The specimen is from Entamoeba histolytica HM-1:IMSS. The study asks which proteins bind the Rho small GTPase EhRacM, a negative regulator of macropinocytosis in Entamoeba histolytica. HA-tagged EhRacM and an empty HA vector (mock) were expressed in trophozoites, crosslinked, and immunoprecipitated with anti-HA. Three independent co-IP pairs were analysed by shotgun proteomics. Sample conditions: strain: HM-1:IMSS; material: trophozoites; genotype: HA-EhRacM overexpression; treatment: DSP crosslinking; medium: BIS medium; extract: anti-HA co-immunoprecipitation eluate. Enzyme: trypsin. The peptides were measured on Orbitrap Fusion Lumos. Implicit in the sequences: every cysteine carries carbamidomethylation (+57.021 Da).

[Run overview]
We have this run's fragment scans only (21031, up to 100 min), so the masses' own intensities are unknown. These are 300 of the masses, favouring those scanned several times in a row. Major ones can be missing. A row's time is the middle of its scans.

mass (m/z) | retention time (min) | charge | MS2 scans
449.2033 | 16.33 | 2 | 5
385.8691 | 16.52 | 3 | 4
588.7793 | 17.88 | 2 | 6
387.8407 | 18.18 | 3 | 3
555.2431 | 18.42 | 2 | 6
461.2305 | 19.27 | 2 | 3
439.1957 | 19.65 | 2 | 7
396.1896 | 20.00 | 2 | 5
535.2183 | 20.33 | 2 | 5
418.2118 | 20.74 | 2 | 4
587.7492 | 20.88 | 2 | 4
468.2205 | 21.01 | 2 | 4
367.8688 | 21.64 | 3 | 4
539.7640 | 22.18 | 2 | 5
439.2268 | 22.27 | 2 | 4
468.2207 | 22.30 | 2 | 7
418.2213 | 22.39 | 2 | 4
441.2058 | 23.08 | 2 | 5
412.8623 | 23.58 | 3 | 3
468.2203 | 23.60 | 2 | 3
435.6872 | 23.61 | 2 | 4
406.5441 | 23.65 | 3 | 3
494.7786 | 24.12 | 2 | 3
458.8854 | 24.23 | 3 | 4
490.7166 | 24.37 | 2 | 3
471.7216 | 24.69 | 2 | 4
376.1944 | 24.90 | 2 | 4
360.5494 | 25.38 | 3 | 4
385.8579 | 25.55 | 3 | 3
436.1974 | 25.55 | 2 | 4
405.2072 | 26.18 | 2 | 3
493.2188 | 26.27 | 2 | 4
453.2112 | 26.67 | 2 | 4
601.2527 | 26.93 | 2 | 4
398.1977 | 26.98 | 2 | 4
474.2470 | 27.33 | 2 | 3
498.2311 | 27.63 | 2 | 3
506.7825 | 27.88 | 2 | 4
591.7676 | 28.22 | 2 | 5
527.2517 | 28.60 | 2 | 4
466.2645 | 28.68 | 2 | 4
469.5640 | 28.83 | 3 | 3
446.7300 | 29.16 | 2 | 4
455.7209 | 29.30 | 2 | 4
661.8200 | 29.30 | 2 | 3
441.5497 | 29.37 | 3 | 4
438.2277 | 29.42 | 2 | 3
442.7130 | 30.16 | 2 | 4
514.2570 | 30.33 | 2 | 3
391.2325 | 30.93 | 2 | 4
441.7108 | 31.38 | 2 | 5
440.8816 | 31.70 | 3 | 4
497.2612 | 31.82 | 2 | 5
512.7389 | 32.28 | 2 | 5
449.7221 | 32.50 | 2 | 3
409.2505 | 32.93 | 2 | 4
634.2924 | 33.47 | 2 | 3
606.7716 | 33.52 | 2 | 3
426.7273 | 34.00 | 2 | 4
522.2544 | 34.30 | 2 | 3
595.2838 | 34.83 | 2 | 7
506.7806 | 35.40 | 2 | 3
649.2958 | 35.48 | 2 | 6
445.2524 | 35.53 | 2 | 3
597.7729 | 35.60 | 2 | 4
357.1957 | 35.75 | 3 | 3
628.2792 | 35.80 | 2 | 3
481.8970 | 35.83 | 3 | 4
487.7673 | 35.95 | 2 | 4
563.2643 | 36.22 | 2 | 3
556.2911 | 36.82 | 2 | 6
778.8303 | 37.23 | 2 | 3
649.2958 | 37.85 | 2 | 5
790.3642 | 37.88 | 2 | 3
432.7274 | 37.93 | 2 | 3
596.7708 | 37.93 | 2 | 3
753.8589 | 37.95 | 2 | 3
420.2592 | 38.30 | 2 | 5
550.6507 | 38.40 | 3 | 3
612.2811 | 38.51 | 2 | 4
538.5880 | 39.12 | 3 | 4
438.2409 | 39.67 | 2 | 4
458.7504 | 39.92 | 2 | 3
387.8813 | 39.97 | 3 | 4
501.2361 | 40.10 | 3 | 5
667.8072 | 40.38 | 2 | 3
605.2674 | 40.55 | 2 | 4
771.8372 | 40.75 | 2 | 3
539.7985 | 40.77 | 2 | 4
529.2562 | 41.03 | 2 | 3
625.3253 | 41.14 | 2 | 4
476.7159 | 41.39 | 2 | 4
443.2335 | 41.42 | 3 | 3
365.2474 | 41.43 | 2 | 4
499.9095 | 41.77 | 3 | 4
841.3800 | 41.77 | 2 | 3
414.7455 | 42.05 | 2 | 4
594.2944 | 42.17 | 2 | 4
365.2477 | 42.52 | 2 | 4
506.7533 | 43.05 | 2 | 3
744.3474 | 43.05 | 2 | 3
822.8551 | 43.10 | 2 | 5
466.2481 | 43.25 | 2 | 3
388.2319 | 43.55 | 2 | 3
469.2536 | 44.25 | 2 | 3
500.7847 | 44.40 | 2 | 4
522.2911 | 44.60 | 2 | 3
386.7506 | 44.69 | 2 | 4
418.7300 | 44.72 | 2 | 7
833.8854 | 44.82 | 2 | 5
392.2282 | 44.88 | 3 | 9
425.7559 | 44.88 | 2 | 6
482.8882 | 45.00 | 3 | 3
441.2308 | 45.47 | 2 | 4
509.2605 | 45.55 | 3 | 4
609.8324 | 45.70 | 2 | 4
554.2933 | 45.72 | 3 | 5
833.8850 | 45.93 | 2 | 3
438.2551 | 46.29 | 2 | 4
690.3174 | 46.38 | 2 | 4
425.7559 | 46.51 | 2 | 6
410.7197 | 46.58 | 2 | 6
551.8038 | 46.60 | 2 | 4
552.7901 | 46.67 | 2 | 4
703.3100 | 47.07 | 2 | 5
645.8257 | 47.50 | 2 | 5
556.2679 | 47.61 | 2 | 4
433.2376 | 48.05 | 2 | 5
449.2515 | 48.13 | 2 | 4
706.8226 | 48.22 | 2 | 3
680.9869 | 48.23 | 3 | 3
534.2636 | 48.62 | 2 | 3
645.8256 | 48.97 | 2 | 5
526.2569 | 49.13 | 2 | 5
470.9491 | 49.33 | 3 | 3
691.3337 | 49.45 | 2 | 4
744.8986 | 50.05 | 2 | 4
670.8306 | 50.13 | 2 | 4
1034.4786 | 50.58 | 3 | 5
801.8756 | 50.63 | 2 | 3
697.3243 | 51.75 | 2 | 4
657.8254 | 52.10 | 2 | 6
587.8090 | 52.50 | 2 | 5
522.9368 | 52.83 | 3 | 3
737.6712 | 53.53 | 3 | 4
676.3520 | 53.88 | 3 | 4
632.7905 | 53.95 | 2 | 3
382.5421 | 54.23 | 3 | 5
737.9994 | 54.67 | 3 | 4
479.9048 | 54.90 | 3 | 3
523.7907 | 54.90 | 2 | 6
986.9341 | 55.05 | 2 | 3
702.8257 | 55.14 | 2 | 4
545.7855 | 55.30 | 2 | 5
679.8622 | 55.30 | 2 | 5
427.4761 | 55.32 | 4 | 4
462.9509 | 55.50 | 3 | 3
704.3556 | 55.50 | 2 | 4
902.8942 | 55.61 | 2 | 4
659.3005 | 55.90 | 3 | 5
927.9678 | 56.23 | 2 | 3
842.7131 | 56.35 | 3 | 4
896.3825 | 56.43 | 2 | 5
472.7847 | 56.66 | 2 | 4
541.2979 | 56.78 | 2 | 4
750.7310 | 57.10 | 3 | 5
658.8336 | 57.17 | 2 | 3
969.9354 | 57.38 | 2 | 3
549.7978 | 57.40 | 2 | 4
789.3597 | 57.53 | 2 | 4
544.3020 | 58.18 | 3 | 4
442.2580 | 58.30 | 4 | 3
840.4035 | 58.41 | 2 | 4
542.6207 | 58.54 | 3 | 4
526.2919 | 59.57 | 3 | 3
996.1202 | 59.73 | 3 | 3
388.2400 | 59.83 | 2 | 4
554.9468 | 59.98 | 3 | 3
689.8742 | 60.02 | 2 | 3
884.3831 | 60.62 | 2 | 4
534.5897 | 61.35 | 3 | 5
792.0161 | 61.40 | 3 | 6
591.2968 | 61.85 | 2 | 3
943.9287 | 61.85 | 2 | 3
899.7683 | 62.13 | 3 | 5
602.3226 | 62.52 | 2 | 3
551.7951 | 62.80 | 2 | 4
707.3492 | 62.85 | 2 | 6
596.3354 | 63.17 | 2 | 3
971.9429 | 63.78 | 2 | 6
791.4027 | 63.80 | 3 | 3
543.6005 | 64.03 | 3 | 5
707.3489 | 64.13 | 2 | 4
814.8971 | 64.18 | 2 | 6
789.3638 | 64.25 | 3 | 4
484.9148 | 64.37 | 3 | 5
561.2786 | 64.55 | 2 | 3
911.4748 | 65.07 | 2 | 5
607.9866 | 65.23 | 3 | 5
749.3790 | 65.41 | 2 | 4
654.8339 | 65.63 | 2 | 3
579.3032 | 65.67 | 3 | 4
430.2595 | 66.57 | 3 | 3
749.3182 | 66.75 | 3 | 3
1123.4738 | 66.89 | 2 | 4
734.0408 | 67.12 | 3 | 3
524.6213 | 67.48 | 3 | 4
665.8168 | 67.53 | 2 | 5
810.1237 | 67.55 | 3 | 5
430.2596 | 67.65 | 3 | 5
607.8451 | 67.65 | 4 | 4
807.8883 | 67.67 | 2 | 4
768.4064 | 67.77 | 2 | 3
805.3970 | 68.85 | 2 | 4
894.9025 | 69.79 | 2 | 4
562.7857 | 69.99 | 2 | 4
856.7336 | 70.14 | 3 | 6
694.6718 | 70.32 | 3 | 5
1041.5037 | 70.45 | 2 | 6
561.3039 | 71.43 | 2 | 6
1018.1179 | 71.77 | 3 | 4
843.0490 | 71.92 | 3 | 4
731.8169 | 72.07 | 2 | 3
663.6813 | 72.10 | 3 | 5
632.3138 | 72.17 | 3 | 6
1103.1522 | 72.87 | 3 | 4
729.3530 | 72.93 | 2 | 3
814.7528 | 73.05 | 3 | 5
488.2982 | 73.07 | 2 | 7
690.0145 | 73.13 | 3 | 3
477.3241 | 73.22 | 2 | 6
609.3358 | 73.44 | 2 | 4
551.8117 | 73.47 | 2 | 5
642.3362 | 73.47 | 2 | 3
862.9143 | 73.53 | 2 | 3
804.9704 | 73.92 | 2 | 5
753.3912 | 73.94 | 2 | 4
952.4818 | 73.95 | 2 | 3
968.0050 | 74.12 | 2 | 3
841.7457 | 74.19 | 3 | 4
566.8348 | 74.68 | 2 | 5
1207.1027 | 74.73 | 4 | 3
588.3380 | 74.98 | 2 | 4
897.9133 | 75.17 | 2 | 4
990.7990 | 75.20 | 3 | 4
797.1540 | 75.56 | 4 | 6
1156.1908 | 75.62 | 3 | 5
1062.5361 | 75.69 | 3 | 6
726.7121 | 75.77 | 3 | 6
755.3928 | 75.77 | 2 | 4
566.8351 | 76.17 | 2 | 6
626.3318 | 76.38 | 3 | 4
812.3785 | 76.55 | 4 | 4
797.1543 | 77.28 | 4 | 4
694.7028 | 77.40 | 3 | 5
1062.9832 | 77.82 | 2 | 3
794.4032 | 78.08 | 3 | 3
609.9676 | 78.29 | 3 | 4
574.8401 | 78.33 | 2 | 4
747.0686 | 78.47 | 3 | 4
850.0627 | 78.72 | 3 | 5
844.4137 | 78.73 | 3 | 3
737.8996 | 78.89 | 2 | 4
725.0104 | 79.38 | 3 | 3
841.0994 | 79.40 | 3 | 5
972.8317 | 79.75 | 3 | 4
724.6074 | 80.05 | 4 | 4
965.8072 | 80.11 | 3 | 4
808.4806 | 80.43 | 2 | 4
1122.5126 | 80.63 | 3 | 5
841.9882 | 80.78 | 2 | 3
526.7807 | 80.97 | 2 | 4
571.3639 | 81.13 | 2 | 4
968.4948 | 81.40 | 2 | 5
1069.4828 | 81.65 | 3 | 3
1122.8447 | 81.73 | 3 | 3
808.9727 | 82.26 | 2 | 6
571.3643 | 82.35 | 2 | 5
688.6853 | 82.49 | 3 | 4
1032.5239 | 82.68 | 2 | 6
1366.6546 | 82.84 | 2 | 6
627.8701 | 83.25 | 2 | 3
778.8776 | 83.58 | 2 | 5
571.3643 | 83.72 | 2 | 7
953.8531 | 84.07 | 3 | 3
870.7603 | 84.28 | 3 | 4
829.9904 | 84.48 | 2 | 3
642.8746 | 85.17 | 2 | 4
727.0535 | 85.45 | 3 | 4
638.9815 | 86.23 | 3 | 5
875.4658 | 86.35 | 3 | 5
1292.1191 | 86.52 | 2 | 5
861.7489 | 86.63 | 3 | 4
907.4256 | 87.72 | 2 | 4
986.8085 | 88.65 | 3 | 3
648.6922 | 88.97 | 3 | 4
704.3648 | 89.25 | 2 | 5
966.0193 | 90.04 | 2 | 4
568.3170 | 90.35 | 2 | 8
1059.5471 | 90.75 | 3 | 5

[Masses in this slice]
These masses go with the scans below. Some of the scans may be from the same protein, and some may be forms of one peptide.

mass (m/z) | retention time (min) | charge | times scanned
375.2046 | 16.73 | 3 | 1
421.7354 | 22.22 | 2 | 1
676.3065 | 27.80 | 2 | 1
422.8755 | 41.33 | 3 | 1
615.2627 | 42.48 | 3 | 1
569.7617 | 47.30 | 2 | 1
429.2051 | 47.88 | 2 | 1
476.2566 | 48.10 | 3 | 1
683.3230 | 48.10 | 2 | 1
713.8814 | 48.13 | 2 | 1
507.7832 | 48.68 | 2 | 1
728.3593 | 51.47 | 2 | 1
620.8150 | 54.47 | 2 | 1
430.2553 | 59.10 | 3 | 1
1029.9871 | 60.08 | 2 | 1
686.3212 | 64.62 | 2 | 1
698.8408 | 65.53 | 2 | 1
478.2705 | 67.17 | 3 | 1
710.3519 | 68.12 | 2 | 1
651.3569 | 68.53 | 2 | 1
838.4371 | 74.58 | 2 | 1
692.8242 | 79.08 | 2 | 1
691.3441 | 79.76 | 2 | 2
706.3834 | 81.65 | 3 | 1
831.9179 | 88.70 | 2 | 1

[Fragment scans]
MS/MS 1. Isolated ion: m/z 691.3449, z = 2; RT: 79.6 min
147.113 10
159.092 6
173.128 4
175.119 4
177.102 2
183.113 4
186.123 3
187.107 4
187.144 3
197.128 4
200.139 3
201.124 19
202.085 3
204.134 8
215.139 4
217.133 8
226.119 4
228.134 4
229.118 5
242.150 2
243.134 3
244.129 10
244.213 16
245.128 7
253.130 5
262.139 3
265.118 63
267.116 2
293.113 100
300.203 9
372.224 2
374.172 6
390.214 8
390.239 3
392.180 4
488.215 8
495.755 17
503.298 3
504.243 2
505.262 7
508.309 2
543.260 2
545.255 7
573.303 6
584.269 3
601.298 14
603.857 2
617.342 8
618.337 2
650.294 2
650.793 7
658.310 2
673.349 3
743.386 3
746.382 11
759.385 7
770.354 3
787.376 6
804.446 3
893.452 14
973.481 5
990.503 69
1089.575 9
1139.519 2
Candidate: YEVPFENLWGK 99%
Fragment assignments: y1 at 147.113, y2 at 204.134, y3 at 390.214, y4 at 503.298, y5 at 617.342, y6 at 746.382, y7 at 893.452, y8 at 990.503, y8^2 at 495.755, y9 at 1089.575, b2 at 293.113, b3 at 392.180, y2-H2O at 186.123, y2-NH3 at 187.107, y8-NH3 at 973.481, y10-NH3^2 at 601.298, b3-H2O at 374.172, a2 at 265.118, VP internal at 197.128, NL-CO internal at 200.139, EV-CO internal at 201.124, PF-CO internal at 217.133, NL internal at 228.134, EV internal at 229.118, PF internal at 245.128, PFEN internal at 488.215, FENL internal at 504.243, ENLW internal at 543.260, PFENLW internal at 787.376, imm(W) at 159.092

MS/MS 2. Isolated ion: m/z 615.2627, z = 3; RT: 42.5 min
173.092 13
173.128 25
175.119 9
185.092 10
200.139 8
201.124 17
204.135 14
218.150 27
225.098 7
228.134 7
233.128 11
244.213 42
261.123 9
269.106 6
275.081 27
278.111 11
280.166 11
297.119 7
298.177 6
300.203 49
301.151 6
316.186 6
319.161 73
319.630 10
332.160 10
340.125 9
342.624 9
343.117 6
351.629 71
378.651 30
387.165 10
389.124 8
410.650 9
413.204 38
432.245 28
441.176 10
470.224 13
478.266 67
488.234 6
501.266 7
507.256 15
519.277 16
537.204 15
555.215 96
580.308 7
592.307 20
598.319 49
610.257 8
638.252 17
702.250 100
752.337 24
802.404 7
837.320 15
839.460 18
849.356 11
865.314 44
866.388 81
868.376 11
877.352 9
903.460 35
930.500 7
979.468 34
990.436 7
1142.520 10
Candidate: HSDTNM[+15.9949]YLNCNPYAK 99%
Fragment assignments: y2 at 218.150, y4 at 478.266, y5 at 592.307, y6 at 752.337, y7 at 866.388, y8 at 979.468, y9 at 1142.520, b2 at 225.098, b3 at 340.125, b4 at 441.176, b5 at 555.215, b5^2 at 278.111, b6 at 702.250, b6^2 at 351.629, b7 at 865.314, y2-H2O at 200.139, y2-NH3 at 201.124, y7-NH3 at 849.356, b5-H2O at 537.204, b5-H2O^2 at 269.106, b6-CH4SO at 638.252, b6-H2O^2 at 342.624, b6-NH3^2 at 343.117, a7 at 837.320, LN internal at 228.134, PY-CO internal at 233.128, PY internal at 261.123, NC internal at 275.081, PYA internal at 332.160, NCN internal at 389.124

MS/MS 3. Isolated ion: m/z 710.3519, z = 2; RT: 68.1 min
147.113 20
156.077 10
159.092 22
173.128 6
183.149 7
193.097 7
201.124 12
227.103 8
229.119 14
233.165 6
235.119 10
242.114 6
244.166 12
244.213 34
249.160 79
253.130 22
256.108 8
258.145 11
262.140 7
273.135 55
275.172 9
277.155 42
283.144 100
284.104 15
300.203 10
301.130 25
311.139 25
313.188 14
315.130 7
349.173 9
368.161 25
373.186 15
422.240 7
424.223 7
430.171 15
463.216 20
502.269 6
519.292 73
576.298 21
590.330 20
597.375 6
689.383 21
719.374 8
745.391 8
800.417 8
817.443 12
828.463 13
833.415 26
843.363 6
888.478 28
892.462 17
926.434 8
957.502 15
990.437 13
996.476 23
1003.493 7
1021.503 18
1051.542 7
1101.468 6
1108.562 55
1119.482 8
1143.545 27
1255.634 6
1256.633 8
Candidate: YLFYNEAPFQK 99%
Fragment assignments: y1 at 147.113, y2 at 275.172, y3 at 422.240, y4 at 519.292, y5 at 590.330, y6 at 719.374, y7 at 833.415, y8 at 996.476, y9 at 1143.545, y10 at 1256.633, b2 at 277.155, b3 at 424.223, y2-NH3 at 258.145, y4-NH3 at 502.269, a2 at 249.160, NEA internal at 315.130, PFQ internal at 373.186
Probable co-eluting peptide: YFGYAQLLNSDK (2+), giving y2 at 262.140, b2 at 311.139, y3 at 349.173, b3 at 368.161, y4 at 463.216, y5 at 576.298, y6 at 689.383, y7 at 817.443, y8 at 888.478, y9 at 1051.542, y10 at 1108.562, y11 at 1255.634

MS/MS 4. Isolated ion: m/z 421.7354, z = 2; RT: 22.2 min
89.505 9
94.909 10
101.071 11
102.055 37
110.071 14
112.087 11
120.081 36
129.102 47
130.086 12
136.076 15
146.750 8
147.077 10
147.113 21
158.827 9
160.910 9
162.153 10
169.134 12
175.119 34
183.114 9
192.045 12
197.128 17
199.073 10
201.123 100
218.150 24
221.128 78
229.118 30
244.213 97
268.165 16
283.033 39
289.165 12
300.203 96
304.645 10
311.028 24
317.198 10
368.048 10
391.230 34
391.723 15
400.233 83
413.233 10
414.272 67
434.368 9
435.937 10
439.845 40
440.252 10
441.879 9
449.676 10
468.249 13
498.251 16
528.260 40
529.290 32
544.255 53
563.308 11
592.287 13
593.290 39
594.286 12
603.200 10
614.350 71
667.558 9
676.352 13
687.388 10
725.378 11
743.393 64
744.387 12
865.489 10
Candidate: VEAEPVAK 99%
Fragment assignments: y1 at 147.113, y2 at 218.150, y4 at 414.272, y6 at 614.350, y7 at 743.393, b2 at 229.118, y1-H2O at 129.102, y1-NH3 at 130.086, y7-H2O at 725.378, a2 at 201.123, PVA internal at 268.165, imm(E) at 102.055

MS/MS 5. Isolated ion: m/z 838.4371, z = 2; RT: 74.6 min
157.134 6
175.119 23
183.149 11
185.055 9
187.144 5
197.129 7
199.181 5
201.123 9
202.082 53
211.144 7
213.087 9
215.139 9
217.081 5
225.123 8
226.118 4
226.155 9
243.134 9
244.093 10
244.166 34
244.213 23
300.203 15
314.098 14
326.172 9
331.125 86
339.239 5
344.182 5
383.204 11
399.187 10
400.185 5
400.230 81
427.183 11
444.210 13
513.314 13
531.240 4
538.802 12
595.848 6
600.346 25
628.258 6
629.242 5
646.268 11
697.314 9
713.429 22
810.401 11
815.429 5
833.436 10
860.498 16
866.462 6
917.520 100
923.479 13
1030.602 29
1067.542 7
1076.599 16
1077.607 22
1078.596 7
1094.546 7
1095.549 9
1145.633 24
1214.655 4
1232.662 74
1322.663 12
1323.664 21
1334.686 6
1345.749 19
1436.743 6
Candidate: SNEISDIGFLSIPQR 99%
Fragment assignments: y1 at 175.119, y3 at 400.230, y4 at 513.314, y5 at 600.346, y6 at 713.429, y7 at 860.498, y8 at 917.520, y9 at 1030.602, y10 at 1145.633, y11 at 1232.662, y12 at 1345.749, b2 at 202.082, b3 at 331.125, b4 at 444.210, b5 at 531.240, b6 at 646.268, y3-NH3 at 383.204, y11-H2O at 1214.655, b2-NH3 at 185.055, b3-NH3 at 314.098, b4-NH3 at 427.183, b6-H2O at 628.258, b6-NH3 at 629.242, IP-CO internal at 183.149, IS internal at 201.123, IP internal at 211.144, EI-CO internal at 215.139, EI-H2O internal at 225.123, PQ internal at 226.118, EI internal at 243.134, NE internal at 244.093

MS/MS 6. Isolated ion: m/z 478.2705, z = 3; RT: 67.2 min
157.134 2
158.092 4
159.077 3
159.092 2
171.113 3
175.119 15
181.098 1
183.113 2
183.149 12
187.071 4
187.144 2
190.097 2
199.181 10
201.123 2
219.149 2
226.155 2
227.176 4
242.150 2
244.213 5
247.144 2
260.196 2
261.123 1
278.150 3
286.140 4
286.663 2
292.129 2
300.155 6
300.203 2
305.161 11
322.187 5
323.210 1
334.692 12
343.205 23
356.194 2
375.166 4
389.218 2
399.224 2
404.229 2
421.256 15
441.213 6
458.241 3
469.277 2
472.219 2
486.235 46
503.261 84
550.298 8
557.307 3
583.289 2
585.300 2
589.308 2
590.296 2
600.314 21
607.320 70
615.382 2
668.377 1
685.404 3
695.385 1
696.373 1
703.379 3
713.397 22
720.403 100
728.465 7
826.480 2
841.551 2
Candidate: KPYNPILGEVFR 99%
Fragment assignments: y1 at 175.119, y2 at 322.187, y3 at 421.256, y4 at 550.298, y5 at 607.320, y6 at 720.403, b2 at 226.155, b3 at 389.218, b4 at 503.261, b5 at 600.314, b6 at 713.397, b7 at 826.480, y1-NH3 at 158.092, y2-NH3 at 305.161, y3-NH3 at 404.229, y5-H2O at 589.308, y5-NH3 at 590.296, y6-NH3 at 703.379, b4-NH3 at 486.235, b5-NH3 at 583.289, b6-H2O at 695.385, b6-NH3 at 696.373, a6 at 685.404, GE-CO internal at 159.077, LG internal at 171.113, GE internal at 187.071, IL-CO internal at 199.181, VF-CO internal at 219.149, IL internal at 227.176, VF internal at 247.144, PY internal at 261.123, GEV internal at 286.140, LGE internal at 300.155, PYN internal at 375.166, LGEV internal at 399.224, PYNP internal at 472.219, PYNPI internal at 585.300

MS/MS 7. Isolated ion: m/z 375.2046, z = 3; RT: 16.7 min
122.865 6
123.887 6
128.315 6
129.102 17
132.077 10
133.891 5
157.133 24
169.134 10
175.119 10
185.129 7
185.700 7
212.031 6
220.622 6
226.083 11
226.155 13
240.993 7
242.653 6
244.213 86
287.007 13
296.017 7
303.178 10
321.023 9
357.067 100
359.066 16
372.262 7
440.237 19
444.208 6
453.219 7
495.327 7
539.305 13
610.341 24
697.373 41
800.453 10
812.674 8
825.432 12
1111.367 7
Candidate: LANQSAVHQR 99%
Fragment assignments: y1 at 175.119, y2 at 303.178, y3 at 440.237, y3^2 at 220.622, y4 at 539.305, y5 at 610.341, y6 at 697.373, y7 at 825.432, b2 at 185.129, a2 at 157.133

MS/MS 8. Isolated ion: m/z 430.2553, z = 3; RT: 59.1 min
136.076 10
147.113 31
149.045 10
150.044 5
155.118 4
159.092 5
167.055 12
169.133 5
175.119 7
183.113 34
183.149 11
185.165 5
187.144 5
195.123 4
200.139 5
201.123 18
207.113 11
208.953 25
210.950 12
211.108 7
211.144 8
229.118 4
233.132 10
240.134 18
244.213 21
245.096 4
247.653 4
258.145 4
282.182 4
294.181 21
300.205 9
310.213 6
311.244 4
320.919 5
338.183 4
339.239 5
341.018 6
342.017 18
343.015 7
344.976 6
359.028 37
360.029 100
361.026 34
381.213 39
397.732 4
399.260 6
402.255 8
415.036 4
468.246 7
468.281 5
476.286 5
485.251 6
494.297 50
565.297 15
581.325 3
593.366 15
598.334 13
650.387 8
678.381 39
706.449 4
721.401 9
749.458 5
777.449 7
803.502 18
Candidate: EVEKPLVLSFK 99%
Fragment assignments: y1 at 147.113, y2 at 294.181, y3 at 381.213, y4 at 494.297, y4^2 at 247.653, y5 at 593.366, y6 at 706.449, y7 at 803.502, y7^2 at 402.255, b2 at 229.118, y4-H2O at 476.286, b2-H2O at 211.108, b4-H2O at 468.246, b5-H2O at 565.297, b6-H2O at 678.381, b7-H2O at 777.449, a2 at 201.123, PLV internal at 310.213, KPL internal at 339.239, EKPL internal at 468.281

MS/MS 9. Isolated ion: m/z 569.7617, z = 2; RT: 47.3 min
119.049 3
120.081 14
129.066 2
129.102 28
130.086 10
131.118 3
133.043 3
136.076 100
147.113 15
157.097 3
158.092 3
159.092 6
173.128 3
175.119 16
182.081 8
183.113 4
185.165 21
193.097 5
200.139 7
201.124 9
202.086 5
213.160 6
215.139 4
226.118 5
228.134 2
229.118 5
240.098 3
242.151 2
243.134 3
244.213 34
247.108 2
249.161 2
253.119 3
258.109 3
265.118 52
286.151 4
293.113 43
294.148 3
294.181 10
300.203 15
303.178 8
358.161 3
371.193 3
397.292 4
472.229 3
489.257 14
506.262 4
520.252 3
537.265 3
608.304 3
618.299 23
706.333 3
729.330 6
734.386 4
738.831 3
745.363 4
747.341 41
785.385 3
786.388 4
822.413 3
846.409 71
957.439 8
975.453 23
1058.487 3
Candidate: YEVEEWQR 99%
Fragment assignments: y1 at 175.119, y2 at 303.178, y3 at 489.257, y4 at 618.299, y5 at 747.341, y6 at 846.409, y7 at 975.453, b2 at 293.113, y1-NH3 at 158.092, y2-NH3 at 286.151, y3-NH3 at 472.229, y5-H2O at 729.330, y7-H2O at 957.439, a2 at 265.118, EV-CO internal at 201.124, EV internal at 229.118, EVE internal at 358.161, imm(Y) at 136.076, imm(W) at 159.092

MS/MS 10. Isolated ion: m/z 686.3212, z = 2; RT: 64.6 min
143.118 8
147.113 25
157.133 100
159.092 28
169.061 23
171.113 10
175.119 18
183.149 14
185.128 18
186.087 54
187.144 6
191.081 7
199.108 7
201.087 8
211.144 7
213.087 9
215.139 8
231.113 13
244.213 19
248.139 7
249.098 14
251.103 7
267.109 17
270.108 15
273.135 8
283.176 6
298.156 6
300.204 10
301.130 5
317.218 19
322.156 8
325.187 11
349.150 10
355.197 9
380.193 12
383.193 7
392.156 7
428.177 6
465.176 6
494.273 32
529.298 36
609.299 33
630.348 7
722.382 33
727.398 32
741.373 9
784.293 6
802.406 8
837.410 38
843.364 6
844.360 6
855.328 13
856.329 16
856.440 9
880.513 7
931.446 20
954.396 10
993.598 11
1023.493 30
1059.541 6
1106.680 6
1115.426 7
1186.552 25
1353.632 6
Candidate: GQYWDLN[+0.9840]GYVR 99%
Fragment assignments: y1 at 175.119, y4 at 494.273, y5 at 609.299, y6 at 722.382, y7 at 837.410, y8 at 1023.493, y9 at 1186.552, b2 at 186.087, b3 at 349.150, b2-NH3 at 169.061, YWD internal at 465.176, imm(W) at 159.092

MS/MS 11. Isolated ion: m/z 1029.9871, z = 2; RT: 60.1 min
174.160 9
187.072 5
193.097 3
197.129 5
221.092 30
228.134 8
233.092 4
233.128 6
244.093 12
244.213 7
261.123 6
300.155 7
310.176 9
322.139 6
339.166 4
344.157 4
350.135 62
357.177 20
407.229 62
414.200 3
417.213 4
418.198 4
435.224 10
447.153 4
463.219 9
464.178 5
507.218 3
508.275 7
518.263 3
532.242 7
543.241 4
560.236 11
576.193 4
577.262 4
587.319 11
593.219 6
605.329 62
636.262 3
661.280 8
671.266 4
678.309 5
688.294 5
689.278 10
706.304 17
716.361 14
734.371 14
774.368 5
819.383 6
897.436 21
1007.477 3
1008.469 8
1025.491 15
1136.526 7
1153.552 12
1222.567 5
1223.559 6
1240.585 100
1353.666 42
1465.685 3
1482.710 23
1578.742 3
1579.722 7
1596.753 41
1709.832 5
Candidate: YGEINEISQQYEPTPYK 99%
Fragment assignments: y2 at 310.176, y3 at 407.229, y4 at 508.275, y5 at 605.329, y6 at 734.371, y7 at 897.436, y8 at 1025.491, y9 at 1153.552, y10 at 1240.585, y11 at 1353.666, y12 at 1482.710, y13 at 1596.753, y14 at 1709.832, b2 at 221.092, b3 at 350.135, b4 at 463.219, b5 at 577.262, b6 at 706.304, b7 at 819.383, y5-H2O at 587.319, y6-H2O at 716.361, y8-H2O at 1007.477, y8-NH3 at 1008.469, y9-NH3 at 1136.526, y10-H2O at 1222.567, y10-NH3 at 1223.559, y12-NH3 at 1465.685, y13-H2O at 1578.742, y13-NH3 at 1579.722, b5-NH3 at 560.236, b6-H2O at 688.294, b6-NH3 at 689.278, a2 at 193.097, a3 at 322.139, a4 at 435.224, a6 at 678.309, GE internal at 187.072, IN internal at 228.134, PY-CO internal at 233.128, NE internal at 244.093, PY internal at 261.123, GEI internal at 300.155, EIN-H2O internal at 339.166, SQQ internal at 344.157, EIN internal at 357.177, GEIN internal at 414.200, SQQY internal at 507.218

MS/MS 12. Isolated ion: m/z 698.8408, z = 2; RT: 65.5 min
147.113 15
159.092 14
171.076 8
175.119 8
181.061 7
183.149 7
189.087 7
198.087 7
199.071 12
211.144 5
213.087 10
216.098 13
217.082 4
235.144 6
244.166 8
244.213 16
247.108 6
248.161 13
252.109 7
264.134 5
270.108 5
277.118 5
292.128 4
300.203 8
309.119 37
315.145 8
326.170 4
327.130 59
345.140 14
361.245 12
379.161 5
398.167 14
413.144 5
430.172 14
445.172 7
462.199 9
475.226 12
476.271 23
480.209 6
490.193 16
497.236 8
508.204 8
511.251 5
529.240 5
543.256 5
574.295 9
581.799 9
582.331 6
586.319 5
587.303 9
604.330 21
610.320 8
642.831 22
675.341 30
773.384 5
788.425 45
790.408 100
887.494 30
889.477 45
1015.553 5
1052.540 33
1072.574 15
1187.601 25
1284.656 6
Candidate: ESQYVWQDLTK 99%
Fragment assignments: y1 at 147.113, y2 at 248.161, y3 at 361.245, y4 at 476.271, y5 at 604.330, y6 at 790.408, y7 at 889.477, y8 at 1052.540, b2 at 217.082, b3 at 345.140, b4 at 508.204, y5-H2O at 586.319, y5-NH3 at 587.303, y6-NH3 at 773.384, y9-H2O^2 at 581.799, b2-H2O at 199.071, b3-H2O at 327.130, b4-H2O at 490.193, a2 at 189.087, a4 at 480.209, SQ-H2O internal at 198.087, SQ internal at 216.098, QY-CO internal at 264.134, QY internal at 292.128, WQ internal at 315.145, SQY internal at 379.161, WQD internal at 430.172, VWQD internal at 529.240, WQDL internal at 543.256, imm(W) at 159.092

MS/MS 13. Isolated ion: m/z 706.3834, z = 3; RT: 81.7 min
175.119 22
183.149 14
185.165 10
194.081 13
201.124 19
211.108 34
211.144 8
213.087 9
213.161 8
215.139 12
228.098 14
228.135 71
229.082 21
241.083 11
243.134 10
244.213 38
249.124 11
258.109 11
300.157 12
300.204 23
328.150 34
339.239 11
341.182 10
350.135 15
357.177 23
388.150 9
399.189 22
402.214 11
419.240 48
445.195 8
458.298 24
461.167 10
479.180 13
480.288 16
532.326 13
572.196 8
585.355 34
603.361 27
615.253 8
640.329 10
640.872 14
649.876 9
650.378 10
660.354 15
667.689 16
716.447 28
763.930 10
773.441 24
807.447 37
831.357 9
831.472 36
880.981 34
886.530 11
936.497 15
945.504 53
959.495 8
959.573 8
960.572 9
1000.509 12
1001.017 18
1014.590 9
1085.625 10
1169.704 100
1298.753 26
Candidate: VQEFSDIEPLKDIAIPFR 99%
Fragment assignments: y1 at 175.119, y3 at 419.240, y4 at 532.326, y5 at 603.361, y6 at 716.447, y7 at 831.472, y8 at 959.573, y8^2 at 480.288, y10 at 1169.704, y10^2 at 585.355, y11 at 1298.753, y11^2 at 649.876, y13^2 at 763.930, y14^2 at 807.447, y15^2 at 880.981, y16^2 at 945.504, b2 at 228.135, b3 at 357.177, y3-NH3 at 402.214, y11-H2O^2 at 640.872, y16-H2O^2 at 936.497, y17-NH3^2 at 1001.017, b2-NH3 at 211.108, PL-CO internal at 183.149, PL internal at 211.144, IE-CO internal at 215.139, IE internal at 243.134, QE internal at 258.109, DIA internal at 300.157, PLK internal at 339.239, FSD internal at 350.135, SDIE internal at 445.195, EFSD internal at 479.180, y11^2 iso1 at 650.378, y8 iso1 at 960.572

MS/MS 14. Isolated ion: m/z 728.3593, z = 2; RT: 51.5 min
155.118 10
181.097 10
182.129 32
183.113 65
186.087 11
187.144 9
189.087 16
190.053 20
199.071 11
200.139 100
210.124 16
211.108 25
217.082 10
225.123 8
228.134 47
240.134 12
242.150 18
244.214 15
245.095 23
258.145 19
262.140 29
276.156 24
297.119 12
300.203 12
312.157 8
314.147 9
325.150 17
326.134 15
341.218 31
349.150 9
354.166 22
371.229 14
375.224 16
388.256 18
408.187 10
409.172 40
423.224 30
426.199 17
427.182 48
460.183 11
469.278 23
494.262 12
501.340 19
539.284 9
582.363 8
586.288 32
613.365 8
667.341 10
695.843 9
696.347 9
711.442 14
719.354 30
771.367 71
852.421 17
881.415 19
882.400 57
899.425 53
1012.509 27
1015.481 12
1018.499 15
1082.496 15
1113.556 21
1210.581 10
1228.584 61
Candidate: QVDTIQGQYFEK 99%
Fragment assignments: y2 at 276.156, y3 at 423.224, y4 at 586.288, y6 at 771.367, y7 at 899.425, y8 at 1012.509, y9 at 1113.556, y10 at 1228.584, b2 at 228.134, y2-H2O at 258.145, y7-H2O at 881.415, y7-NH3 at 882.400, y10-H2O at 1210.581, b2-H2O at 210.124, b2-NH3 at 211.108, b3-H2O at 325.150, b3-NH3 at 326.134, b4-H2O at 426.199, b4-NH3 at 427.182, b5-H2O at 539.284, b6-H2O at 667.341, b8-H2O at 852.421, b9-H2O at 1015.481, a2 at 200.139, precursor-H2O^2 at 719.354, QG internal at 186.087, DT-CO internal at 189.087, DT-H2O internal at 199.071, DT internal at 217.082, IQ internal at 242.150, QGQ internal at 314.147, GQY internal at 349.150

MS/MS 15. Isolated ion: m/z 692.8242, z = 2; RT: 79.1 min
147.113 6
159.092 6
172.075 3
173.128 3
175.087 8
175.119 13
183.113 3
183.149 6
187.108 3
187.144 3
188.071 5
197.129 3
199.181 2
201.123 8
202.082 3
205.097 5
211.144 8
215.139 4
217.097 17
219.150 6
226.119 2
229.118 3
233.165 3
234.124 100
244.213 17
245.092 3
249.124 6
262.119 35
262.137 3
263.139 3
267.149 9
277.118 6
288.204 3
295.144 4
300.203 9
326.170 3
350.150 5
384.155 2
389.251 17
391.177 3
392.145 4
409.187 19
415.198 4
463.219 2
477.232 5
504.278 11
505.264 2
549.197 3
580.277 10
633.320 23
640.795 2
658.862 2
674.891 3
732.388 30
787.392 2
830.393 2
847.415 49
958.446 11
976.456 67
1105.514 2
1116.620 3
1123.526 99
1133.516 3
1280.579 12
Candidate: NFFEDVEDTIR 99%
Fragment assignments: y1 at 175.119, y2 at 288.204, y3 at 389.251, y4 at 504.278, y5 at 633.320, y6 at 732.388, y7 at 847.415, y8 at 976.456, y9 at 1123.526, b2 at 262.119, b3 at 409.187, y7-NH3 at 830.393, y8-H2O at 958.446, y9-H2O at 1105.514, b2-NH3 at 245.092, b3-H2O at 391.177, a2 at 234.124, TI-CO internal at 187.144, TI-H2O internal at 197.129, VE-CO internal at 201.123, TI internal at 215.139, VE internal at 229.118, FE-CO internal at 249.124, FF-CO internal at 267.149, FE internal at 277.118, FF internal at 295.144, FED internal at 392.145

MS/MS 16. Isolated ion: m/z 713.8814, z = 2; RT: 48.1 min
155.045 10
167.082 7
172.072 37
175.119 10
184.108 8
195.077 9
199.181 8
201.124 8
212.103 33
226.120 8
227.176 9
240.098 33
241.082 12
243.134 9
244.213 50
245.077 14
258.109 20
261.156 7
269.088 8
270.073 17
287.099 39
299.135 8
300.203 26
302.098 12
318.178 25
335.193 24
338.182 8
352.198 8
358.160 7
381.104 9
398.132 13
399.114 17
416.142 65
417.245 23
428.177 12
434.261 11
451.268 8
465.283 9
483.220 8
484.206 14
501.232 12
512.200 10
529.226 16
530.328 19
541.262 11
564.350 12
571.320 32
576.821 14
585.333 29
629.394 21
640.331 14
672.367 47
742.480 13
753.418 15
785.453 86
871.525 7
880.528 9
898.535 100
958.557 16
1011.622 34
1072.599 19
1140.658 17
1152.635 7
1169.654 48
Candidate: NGDEIILTHVSTK 99%
Fragment assignments: y3 at 335.193, y4 at 434.261, y5 at 571.320, y6 at 672.367, y7 at 785.453, y8 at 898.535, y9 at 1011.622, y10 at 1140.658, b2 at 172.072, b3 at 287.099, b4 at 416.142, b5 at 529.226, y8-H2O at 880.528, b2-NH3 at 155.045, b3-H2O at 269.088, b3-NH3 at 270.073, b4-H2O at 398.132, b4-NH3 at 399.114, b5-NH3 at 512.200, a5 at 501.232, II-CO internal at 199.181, II internal at 227.176, EI internal at 243.134, DE internal at 245.077, GDE internal at 302.098, THV internal at 338.182, LTH internal at 352.198, DEI internal at 358.160, LTHV internal at 451.268, ILTH internal at 465.283

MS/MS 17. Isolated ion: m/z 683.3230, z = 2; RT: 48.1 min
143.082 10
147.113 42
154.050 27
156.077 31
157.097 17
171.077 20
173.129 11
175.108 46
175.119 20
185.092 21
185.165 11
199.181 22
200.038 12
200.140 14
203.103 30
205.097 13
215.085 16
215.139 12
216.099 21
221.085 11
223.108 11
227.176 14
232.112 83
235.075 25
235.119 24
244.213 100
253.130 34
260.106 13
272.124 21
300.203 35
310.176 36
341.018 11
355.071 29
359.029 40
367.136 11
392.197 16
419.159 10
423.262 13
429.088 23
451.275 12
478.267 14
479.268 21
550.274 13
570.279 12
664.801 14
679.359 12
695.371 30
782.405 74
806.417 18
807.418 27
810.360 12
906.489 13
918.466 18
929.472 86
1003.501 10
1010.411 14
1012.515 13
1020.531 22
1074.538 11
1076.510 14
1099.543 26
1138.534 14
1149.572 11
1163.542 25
Candidate: TTSM[+15.9949]FSSANLYK 99%
Fragment assignments: y1 at 147.113, y2 at 310.176, y3 at 423.262, y6 at 695.371, y7 at 782.405, y8 at 929.472, y9 at 1076.510, y10 at 1163.542, b2 at 203.103, y9-CH4SO at 1012.515, y10-CH4SO at 1099.543, b2-H2O at 185.092, b3-H2O at 272.124, b4-H2O at 419.159, a2 at 175.108

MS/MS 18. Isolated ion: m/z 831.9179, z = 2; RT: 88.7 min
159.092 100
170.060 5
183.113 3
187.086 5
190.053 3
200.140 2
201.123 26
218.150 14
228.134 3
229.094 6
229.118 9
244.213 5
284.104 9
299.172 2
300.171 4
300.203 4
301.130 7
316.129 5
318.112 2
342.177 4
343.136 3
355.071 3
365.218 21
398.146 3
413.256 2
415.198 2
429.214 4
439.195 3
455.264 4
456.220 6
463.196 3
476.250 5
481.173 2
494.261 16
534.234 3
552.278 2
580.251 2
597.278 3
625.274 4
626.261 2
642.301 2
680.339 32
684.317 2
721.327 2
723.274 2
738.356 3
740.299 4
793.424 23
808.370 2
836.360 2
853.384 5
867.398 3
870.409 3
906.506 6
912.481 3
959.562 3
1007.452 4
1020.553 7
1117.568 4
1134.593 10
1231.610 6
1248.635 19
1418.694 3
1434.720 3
Candidate: DLWNNNIIWEFAK 99%
Fragment assignments: y2 at 218.150, y3 at 365.218, y4 at 494.261, y5 at 680.339, y6 at 793.424, y7 at 906.506, y8 at 1020.553, y9 at 1134.593, y10 at 1248.635, y11 at 1434.720, b2 at 229.118, b3 at 415.198, b7 at 870.409, y2-H2O at 200.140, y4-H2O at 476.250, y9-NH3 at 1117.568, y10-NH3 at 1231.610, b5-H2O at 625.274, b5-NH3 at 626.261, b6-NH3 at 740.299, b7-NH3 at 853.384, a2 at 201.123, NI internal at 228.134, NN internal at 229.094, LW internal at 300.171, WN internal at 301.130, WE internal at 316.129, NNI internal at 342.177, NNN internal at 343.136, IIW internal at 413.256, IWE internal at 429.214, NNII internal at 455.264, NNNI internal at 456.220, WEF internal at 463.196, WEFA internal at 534.234, imm(W) at 159.092

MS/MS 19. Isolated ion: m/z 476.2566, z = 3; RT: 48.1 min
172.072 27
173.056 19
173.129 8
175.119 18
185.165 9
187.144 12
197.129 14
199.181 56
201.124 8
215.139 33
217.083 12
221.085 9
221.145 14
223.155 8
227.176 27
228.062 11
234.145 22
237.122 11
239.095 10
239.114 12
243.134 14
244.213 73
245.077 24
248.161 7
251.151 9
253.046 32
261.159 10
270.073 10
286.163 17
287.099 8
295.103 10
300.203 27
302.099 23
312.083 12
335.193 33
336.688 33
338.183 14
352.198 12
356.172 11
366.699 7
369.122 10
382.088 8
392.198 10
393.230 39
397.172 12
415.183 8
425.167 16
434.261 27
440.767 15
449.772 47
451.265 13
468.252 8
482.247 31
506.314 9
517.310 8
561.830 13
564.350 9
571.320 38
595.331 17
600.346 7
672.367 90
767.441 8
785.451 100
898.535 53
The same neutral mass as scan 16, in a different charge state and at about the same time. The peaks in common include that scan's b2, b3, y3, y4, y5, y6, y7 and y8.
Candidate: NGDEIILTHVSTK 99%
Fragment assignments: y2 at 248.161, y3 at 335.193, y4 at 434.261, y5 at 571.320, y5^2 at 286.163, y6 at 672.367, y6^2 at 336.688, y7 at 785.451, y7^2 at 393.230, y8 at 898.535, y8^2 at 449.772, y9^2 at 506.314, b2 at 172.072, b3 at 287.099, y7-H2O at 767.441, y8-H2O^2 at 440.767, y10-H2O^2 at 561.830, b3-NH3 at 270.073, GD internal at 173.056, LT-CO internal at 187.144, LT-H2O internal at 197.129, II-CO internal at 199.181, LT internal at 215.139, DE-CO internal at 217.083, II internal at 227.176, TH internal at 239.114, EI internal at 243.134, DE internal at 245.077, GDE internal at 302.099, THV internal at 338.183, LTH internal at 352.198, GDEI internal at 415.183, LTHV internal at 451.265

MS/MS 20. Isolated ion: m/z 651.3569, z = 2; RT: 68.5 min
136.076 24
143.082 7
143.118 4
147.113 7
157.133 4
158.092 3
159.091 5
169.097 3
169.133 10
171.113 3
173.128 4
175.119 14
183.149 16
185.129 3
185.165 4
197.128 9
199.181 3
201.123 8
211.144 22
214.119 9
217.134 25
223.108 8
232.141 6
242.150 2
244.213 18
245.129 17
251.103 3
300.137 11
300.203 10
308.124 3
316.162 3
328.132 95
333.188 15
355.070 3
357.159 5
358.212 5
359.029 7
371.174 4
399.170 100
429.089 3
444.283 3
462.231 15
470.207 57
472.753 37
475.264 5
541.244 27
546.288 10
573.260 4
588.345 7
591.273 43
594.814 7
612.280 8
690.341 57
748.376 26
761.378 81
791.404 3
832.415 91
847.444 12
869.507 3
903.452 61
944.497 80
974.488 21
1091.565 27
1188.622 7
Candidate: IPFPVCITQAR 99%
Fragment assignments: y1 at 175.119, y4 at 475.264, y5 at 588.345, y6 at 748.376, y7 at 847.444, y8 at 944.497, y8^2 at 472.753, y9 at 1091.565, y9^2 at 546.288, y10 at 1188.622, y10^2 at 594.814, b2 at 211.144, b3 at 358.212, y1-NH3 at 158.092, a2 at 183.149, PVC internal at 357.159

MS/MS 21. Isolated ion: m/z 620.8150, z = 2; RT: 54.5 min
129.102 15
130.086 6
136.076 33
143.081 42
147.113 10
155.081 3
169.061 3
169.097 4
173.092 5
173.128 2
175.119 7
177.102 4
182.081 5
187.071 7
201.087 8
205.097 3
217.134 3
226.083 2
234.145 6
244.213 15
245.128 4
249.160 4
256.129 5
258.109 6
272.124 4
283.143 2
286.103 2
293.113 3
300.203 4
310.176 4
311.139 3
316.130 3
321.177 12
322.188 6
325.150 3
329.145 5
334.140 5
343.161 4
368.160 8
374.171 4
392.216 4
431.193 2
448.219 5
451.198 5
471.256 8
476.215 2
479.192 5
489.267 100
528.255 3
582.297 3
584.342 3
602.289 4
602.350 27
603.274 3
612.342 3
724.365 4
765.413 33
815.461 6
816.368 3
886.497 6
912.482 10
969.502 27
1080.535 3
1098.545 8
Candidate: AAEGFYLPASSK 99%
Fragment assignments: y1 at 147.113, y2 at 234.145, y3 at 321.177, y4 at 392.216, y5 at 489.267, y6 at 602.350, y7 at 765.413, y8 at 912.482, y9 at 969.502, y10 at 1098.545, b2 at 143.081, b3 at 272.124, b4 at 329.145, b5 at 476.215, y1-H2O at 129.102, y1-NH3 at 130.086, y5-H2O at 471.256, y6-H2O at 584.342, y10-H2O at 1080.535, a5 at 448.219, EG-H2O internal at 169.061, PA internal at 169.097, AE-CO internal at 173.092, GF-CO internal at 177.102, EG internal at 187.071, AE internal at 201.087, GF internal at 205.097, PAS internal at 256.129, AEG internal at 258.109, FY-CO internal at 283.143, FY internal at 311.139, EGF-H2O internal at 316.130, EGF internal at 334.140, PASS internal at 343.161, GFY internal at 368.160, imm(Y) at 136.076

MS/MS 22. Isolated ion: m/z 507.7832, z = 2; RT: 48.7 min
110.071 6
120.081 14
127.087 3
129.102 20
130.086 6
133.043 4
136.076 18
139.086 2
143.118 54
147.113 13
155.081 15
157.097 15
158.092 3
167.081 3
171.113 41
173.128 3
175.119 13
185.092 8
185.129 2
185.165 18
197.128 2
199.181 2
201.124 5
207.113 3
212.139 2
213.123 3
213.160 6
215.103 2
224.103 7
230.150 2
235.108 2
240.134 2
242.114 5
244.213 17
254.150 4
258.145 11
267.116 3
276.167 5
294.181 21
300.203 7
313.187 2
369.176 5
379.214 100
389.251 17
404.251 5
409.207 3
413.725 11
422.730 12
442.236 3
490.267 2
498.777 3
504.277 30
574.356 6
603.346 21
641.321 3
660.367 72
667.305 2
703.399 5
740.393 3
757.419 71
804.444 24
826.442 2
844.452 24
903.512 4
Candidate: GLSPGVDLTR 99%
Fragment assignments: y1 at 175.119, y2 at 276.167, y3 at 389.251, y4 at 504.277, y5 at 603.346, y6 at 660.367, y7 at 757.419, y7^2 at 379.214, y8 at 844.452, y8^2 at 422.730, b2 at 171.113, b3 at 258.145, y1-NH3 at 158.092, y7-NH3 at 740.393, y8-H2O at 826.442, y8-H2O^2 at 413.725, b3-H2O at 240.134, a2 at 143.118, a3 at 230.150, precursor-H2O^2 at 498.777, PG-CO internal at 127.087, GV-CO internal at 129.102, PG internal at 155.081, GV internal at 157.097, SP-H2O internal at 167.081, LS-CO internal at 173.128, SP internal at 185.092, LS internal at 201.124, VD internal at 215.103, SPG-H2O internal at 224.103, SPG internal at 242.114, PGV internal at 254.150, PGVD internal at 369.176

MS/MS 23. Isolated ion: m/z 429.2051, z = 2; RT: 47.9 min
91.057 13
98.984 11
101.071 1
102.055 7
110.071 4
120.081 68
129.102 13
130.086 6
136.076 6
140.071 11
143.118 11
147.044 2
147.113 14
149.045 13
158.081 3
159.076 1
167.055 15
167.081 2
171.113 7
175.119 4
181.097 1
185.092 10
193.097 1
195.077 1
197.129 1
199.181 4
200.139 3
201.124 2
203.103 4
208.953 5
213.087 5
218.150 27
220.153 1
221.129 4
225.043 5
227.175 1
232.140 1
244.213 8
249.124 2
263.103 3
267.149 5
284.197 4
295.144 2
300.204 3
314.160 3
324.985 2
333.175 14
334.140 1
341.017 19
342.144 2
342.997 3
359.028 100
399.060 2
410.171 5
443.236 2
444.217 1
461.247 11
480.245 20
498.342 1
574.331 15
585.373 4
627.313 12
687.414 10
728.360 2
Candidate: ETFFDAK 99%
Fragment assignments: y1 at 147.113, y2 at 218.150, y3 at 333.175, y4 at 480.245, y5 at 627.313, y5^2 at 314.160, y6 at 728.360, y1-H2O at 129.102, y1-NH3 at 130.086, y2-H2O at 200.139, y2-NH3 at 201.124, b2-H2O at 213.087, a1 at 102.055, a2 at 203.103, FDA internal at 334.140, FFD internal at 410.171, imm(F) at 120.081

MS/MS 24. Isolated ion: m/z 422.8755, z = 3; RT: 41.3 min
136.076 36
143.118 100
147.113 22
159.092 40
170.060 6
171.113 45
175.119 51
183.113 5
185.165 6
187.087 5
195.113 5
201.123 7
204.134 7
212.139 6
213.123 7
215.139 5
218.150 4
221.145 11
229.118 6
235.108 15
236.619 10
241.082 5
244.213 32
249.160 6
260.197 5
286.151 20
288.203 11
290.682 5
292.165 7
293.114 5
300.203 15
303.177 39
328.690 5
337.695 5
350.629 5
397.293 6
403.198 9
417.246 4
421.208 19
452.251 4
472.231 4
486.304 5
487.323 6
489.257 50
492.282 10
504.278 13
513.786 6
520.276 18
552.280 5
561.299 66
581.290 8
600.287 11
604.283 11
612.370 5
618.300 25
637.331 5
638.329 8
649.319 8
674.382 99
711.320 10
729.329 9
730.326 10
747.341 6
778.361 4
Compared with scan 9, the neutral mass is about 128.10 Da heavier. Shared peaks include that scan's y1, y2, y3, y4 and y5. Moved by the same mass: scan 9's b2 to 421.208 (b3 here).
Candidate: KYEVEEWQR 99%
Fragment assignments: y1 at 175.119, y2 at 303.177, y3 at 489.257, y4 at 618.300, y5 at 747.341, b2 at 292.165, b3 at 421.208, b4 at 520.276, b5 at 649.319, b6 at 778.361, y2-NH3 at 286.151, y3-NH3 at 472.231, y3-NH3^2 at 236.619, y4-H2O at 600.287, y5-H2O at 729.329, b3-H2O at 403.198, a4 at 492.282, imm(Y) at 136.076, imm(W) at 159.092
Probable co-eluting peptide: AVLGSIER (2+), giving b2 at 171.113, y3 at 417.246, y4 at 504.278, y5 at 561.299, y6 at 674.382

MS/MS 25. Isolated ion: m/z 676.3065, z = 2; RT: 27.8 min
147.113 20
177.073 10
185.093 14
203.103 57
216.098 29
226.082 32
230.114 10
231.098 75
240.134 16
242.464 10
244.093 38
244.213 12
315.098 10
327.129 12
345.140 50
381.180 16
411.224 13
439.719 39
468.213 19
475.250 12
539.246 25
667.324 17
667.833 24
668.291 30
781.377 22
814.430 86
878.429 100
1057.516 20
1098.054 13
Candidate: TENEPIEASM[+15.9949]SK 99%
Fragment assignments: y1 at 147.113, y3 at 381.180, y4 at 468.213, y5 at 539.246, y6 at 668.291, y7 at 781.377, y8 at 878.429, y8^2 at 439.719, b2 at 231.098, b3 at 345.140, y5-CH4SO at 475.250, y8-CH4SO at 814.430, y10-CH4SO at 1057.516, b3-H2O at 327.129, a2 at 203.103, EN-CO internal at 216.098, EN-H2O internal at 226.082, EN internal at 244.093, PIEA internal at 411.224

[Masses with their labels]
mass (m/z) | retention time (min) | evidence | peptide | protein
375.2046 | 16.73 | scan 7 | LANQSAVHQR | 4-methyl-5(B-hydroxyethyl)-thiazol monophosphate biosynthesis enzyme, putative (C4M1U6)
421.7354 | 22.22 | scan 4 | VEAEPVAK | Oxysterol binding protein, putative (C4LUQ6)
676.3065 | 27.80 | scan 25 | TENEPIEASM[+15.9949]SK | Regulator of nonsense transcripts, putative (C4LXY5)
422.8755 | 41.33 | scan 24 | KYEVEEWQR | Oxysterol binding protein, putative (C4LUQ6)
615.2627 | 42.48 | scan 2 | HSDTNM[+15.9949]YLNCNPYAK | MIR domain protein (C4M0T6)
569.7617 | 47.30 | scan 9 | YEVEEWQR | Oxysterol binding protein, putative (C4LUQ6)
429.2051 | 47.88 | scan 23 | ETFFDAK | Oxysterol binding protein, putative (C4LUQ6)
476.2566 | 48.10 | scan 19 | NGDEIILTHVSTK | MIR domain protein (C4M0T6)
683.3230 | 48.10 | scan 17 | TTSM[+15.9949]FSSANLYK | Oxysterol binding protein, putative (C4LUQ6)
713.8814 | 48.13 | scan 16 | NGDEIILTHVSTK | MIR domain protein (C4M0T6)
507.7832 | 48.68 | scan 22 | GLSPGVDLTR | Oxysterol binding protein, putative (C4LUQ6)
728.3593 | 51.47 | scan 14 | QVDTIQGQYFEK | Oxysterol binding protein, putative (C4LUQ6)
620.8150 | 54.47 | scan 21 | AAEGFYLPASSK | MIR domain protein (C4M0T6)
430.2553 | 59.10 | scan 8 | EVEKPLVLSFK | 4-methyl-5(B-hydroxyethyl)-thiazol monophosphate biosynthesis enzyme, putative (C4M1U6)
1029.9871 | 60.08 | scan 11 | YGEINEISQQYEPTPYK | Oxysterol binding protein, putative (C4LUQ6)
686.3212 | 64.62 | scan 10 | GQYWDLN[+0.9840]GYVR | MIR domain protein (C4M0T6)
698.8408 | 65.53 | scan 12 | ESQYVWQDLTK | Oxysterol binding protein, putative (C4LUQ6)
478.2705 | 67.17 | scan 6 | KPYNPILGEVFR | Oxysterol binding protein, putative (C4LUQ6)
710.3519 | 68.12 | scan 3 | YLFYNEAPFQK | Oxysterol binding protein, putative (C4LUQ6)
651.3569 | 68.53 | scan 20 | IPFPVCITQAR | Oxysterol binding protein, putative (C4LUQ6)
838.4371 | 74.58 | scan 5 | SNEISDIGFLSIPQR | Regulator of nonsense transcripts, putative (C4LXY5)
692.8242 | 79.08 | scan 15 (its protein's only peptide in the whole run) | NFFEDVEDTIR | Transmembrane protein (C4LUS7) (rests on one peptide)
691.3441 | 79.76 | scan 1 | YEVPFENLWGK | Oxysterol binding protein, putative (C4LUQ6)
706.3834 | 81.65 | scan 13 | VQEFSDIEPLKDIAIPFR | Regulator of nonsense transcripts, putative (C4LXY5)
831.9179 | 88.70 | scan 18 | DLWNNNIIWEFAK | Oxysterol binding protein, putative (C4LUQ6)

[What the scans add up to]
- Scans 1, 3, 4, 6, 9, 11, 12, 14, 17, 18, 20, 22, 23 and 24: 14 peptides of Oxysterol binding protein, putative (EHI_023470, C4LUQ6). These scans cover residues 21-37, 39-80, 129-140, 255-266, 277-288, 295-301, 310-331, 345-353 and 381-391 of its 410 residues.
- Scans 2, 10, 16, 19 and 21: 4 peptides of MIR domain protein (EHI_100480, C4M0T6). These scans cover residues 96-108, 148-158, 161-175 and 200-211 of its 211 residues.
- Scans 5, 13 and 25: 3 peptides of Regulator of nonsense transcripts, putative (EHI_035550, C4LXY5). These scans cover residues 344-355, 780-794 and 865-882 of its 937 residues.
- Scans 7 and 8: 2 peptides of 4-methyl-5(B-hydroxyethyl)-thiazol monophosphate biosynthesis enzyme, putative (EHI_027600, C4M1U6). These scans cover residues 129-138 and 173-183 of its 184 residues.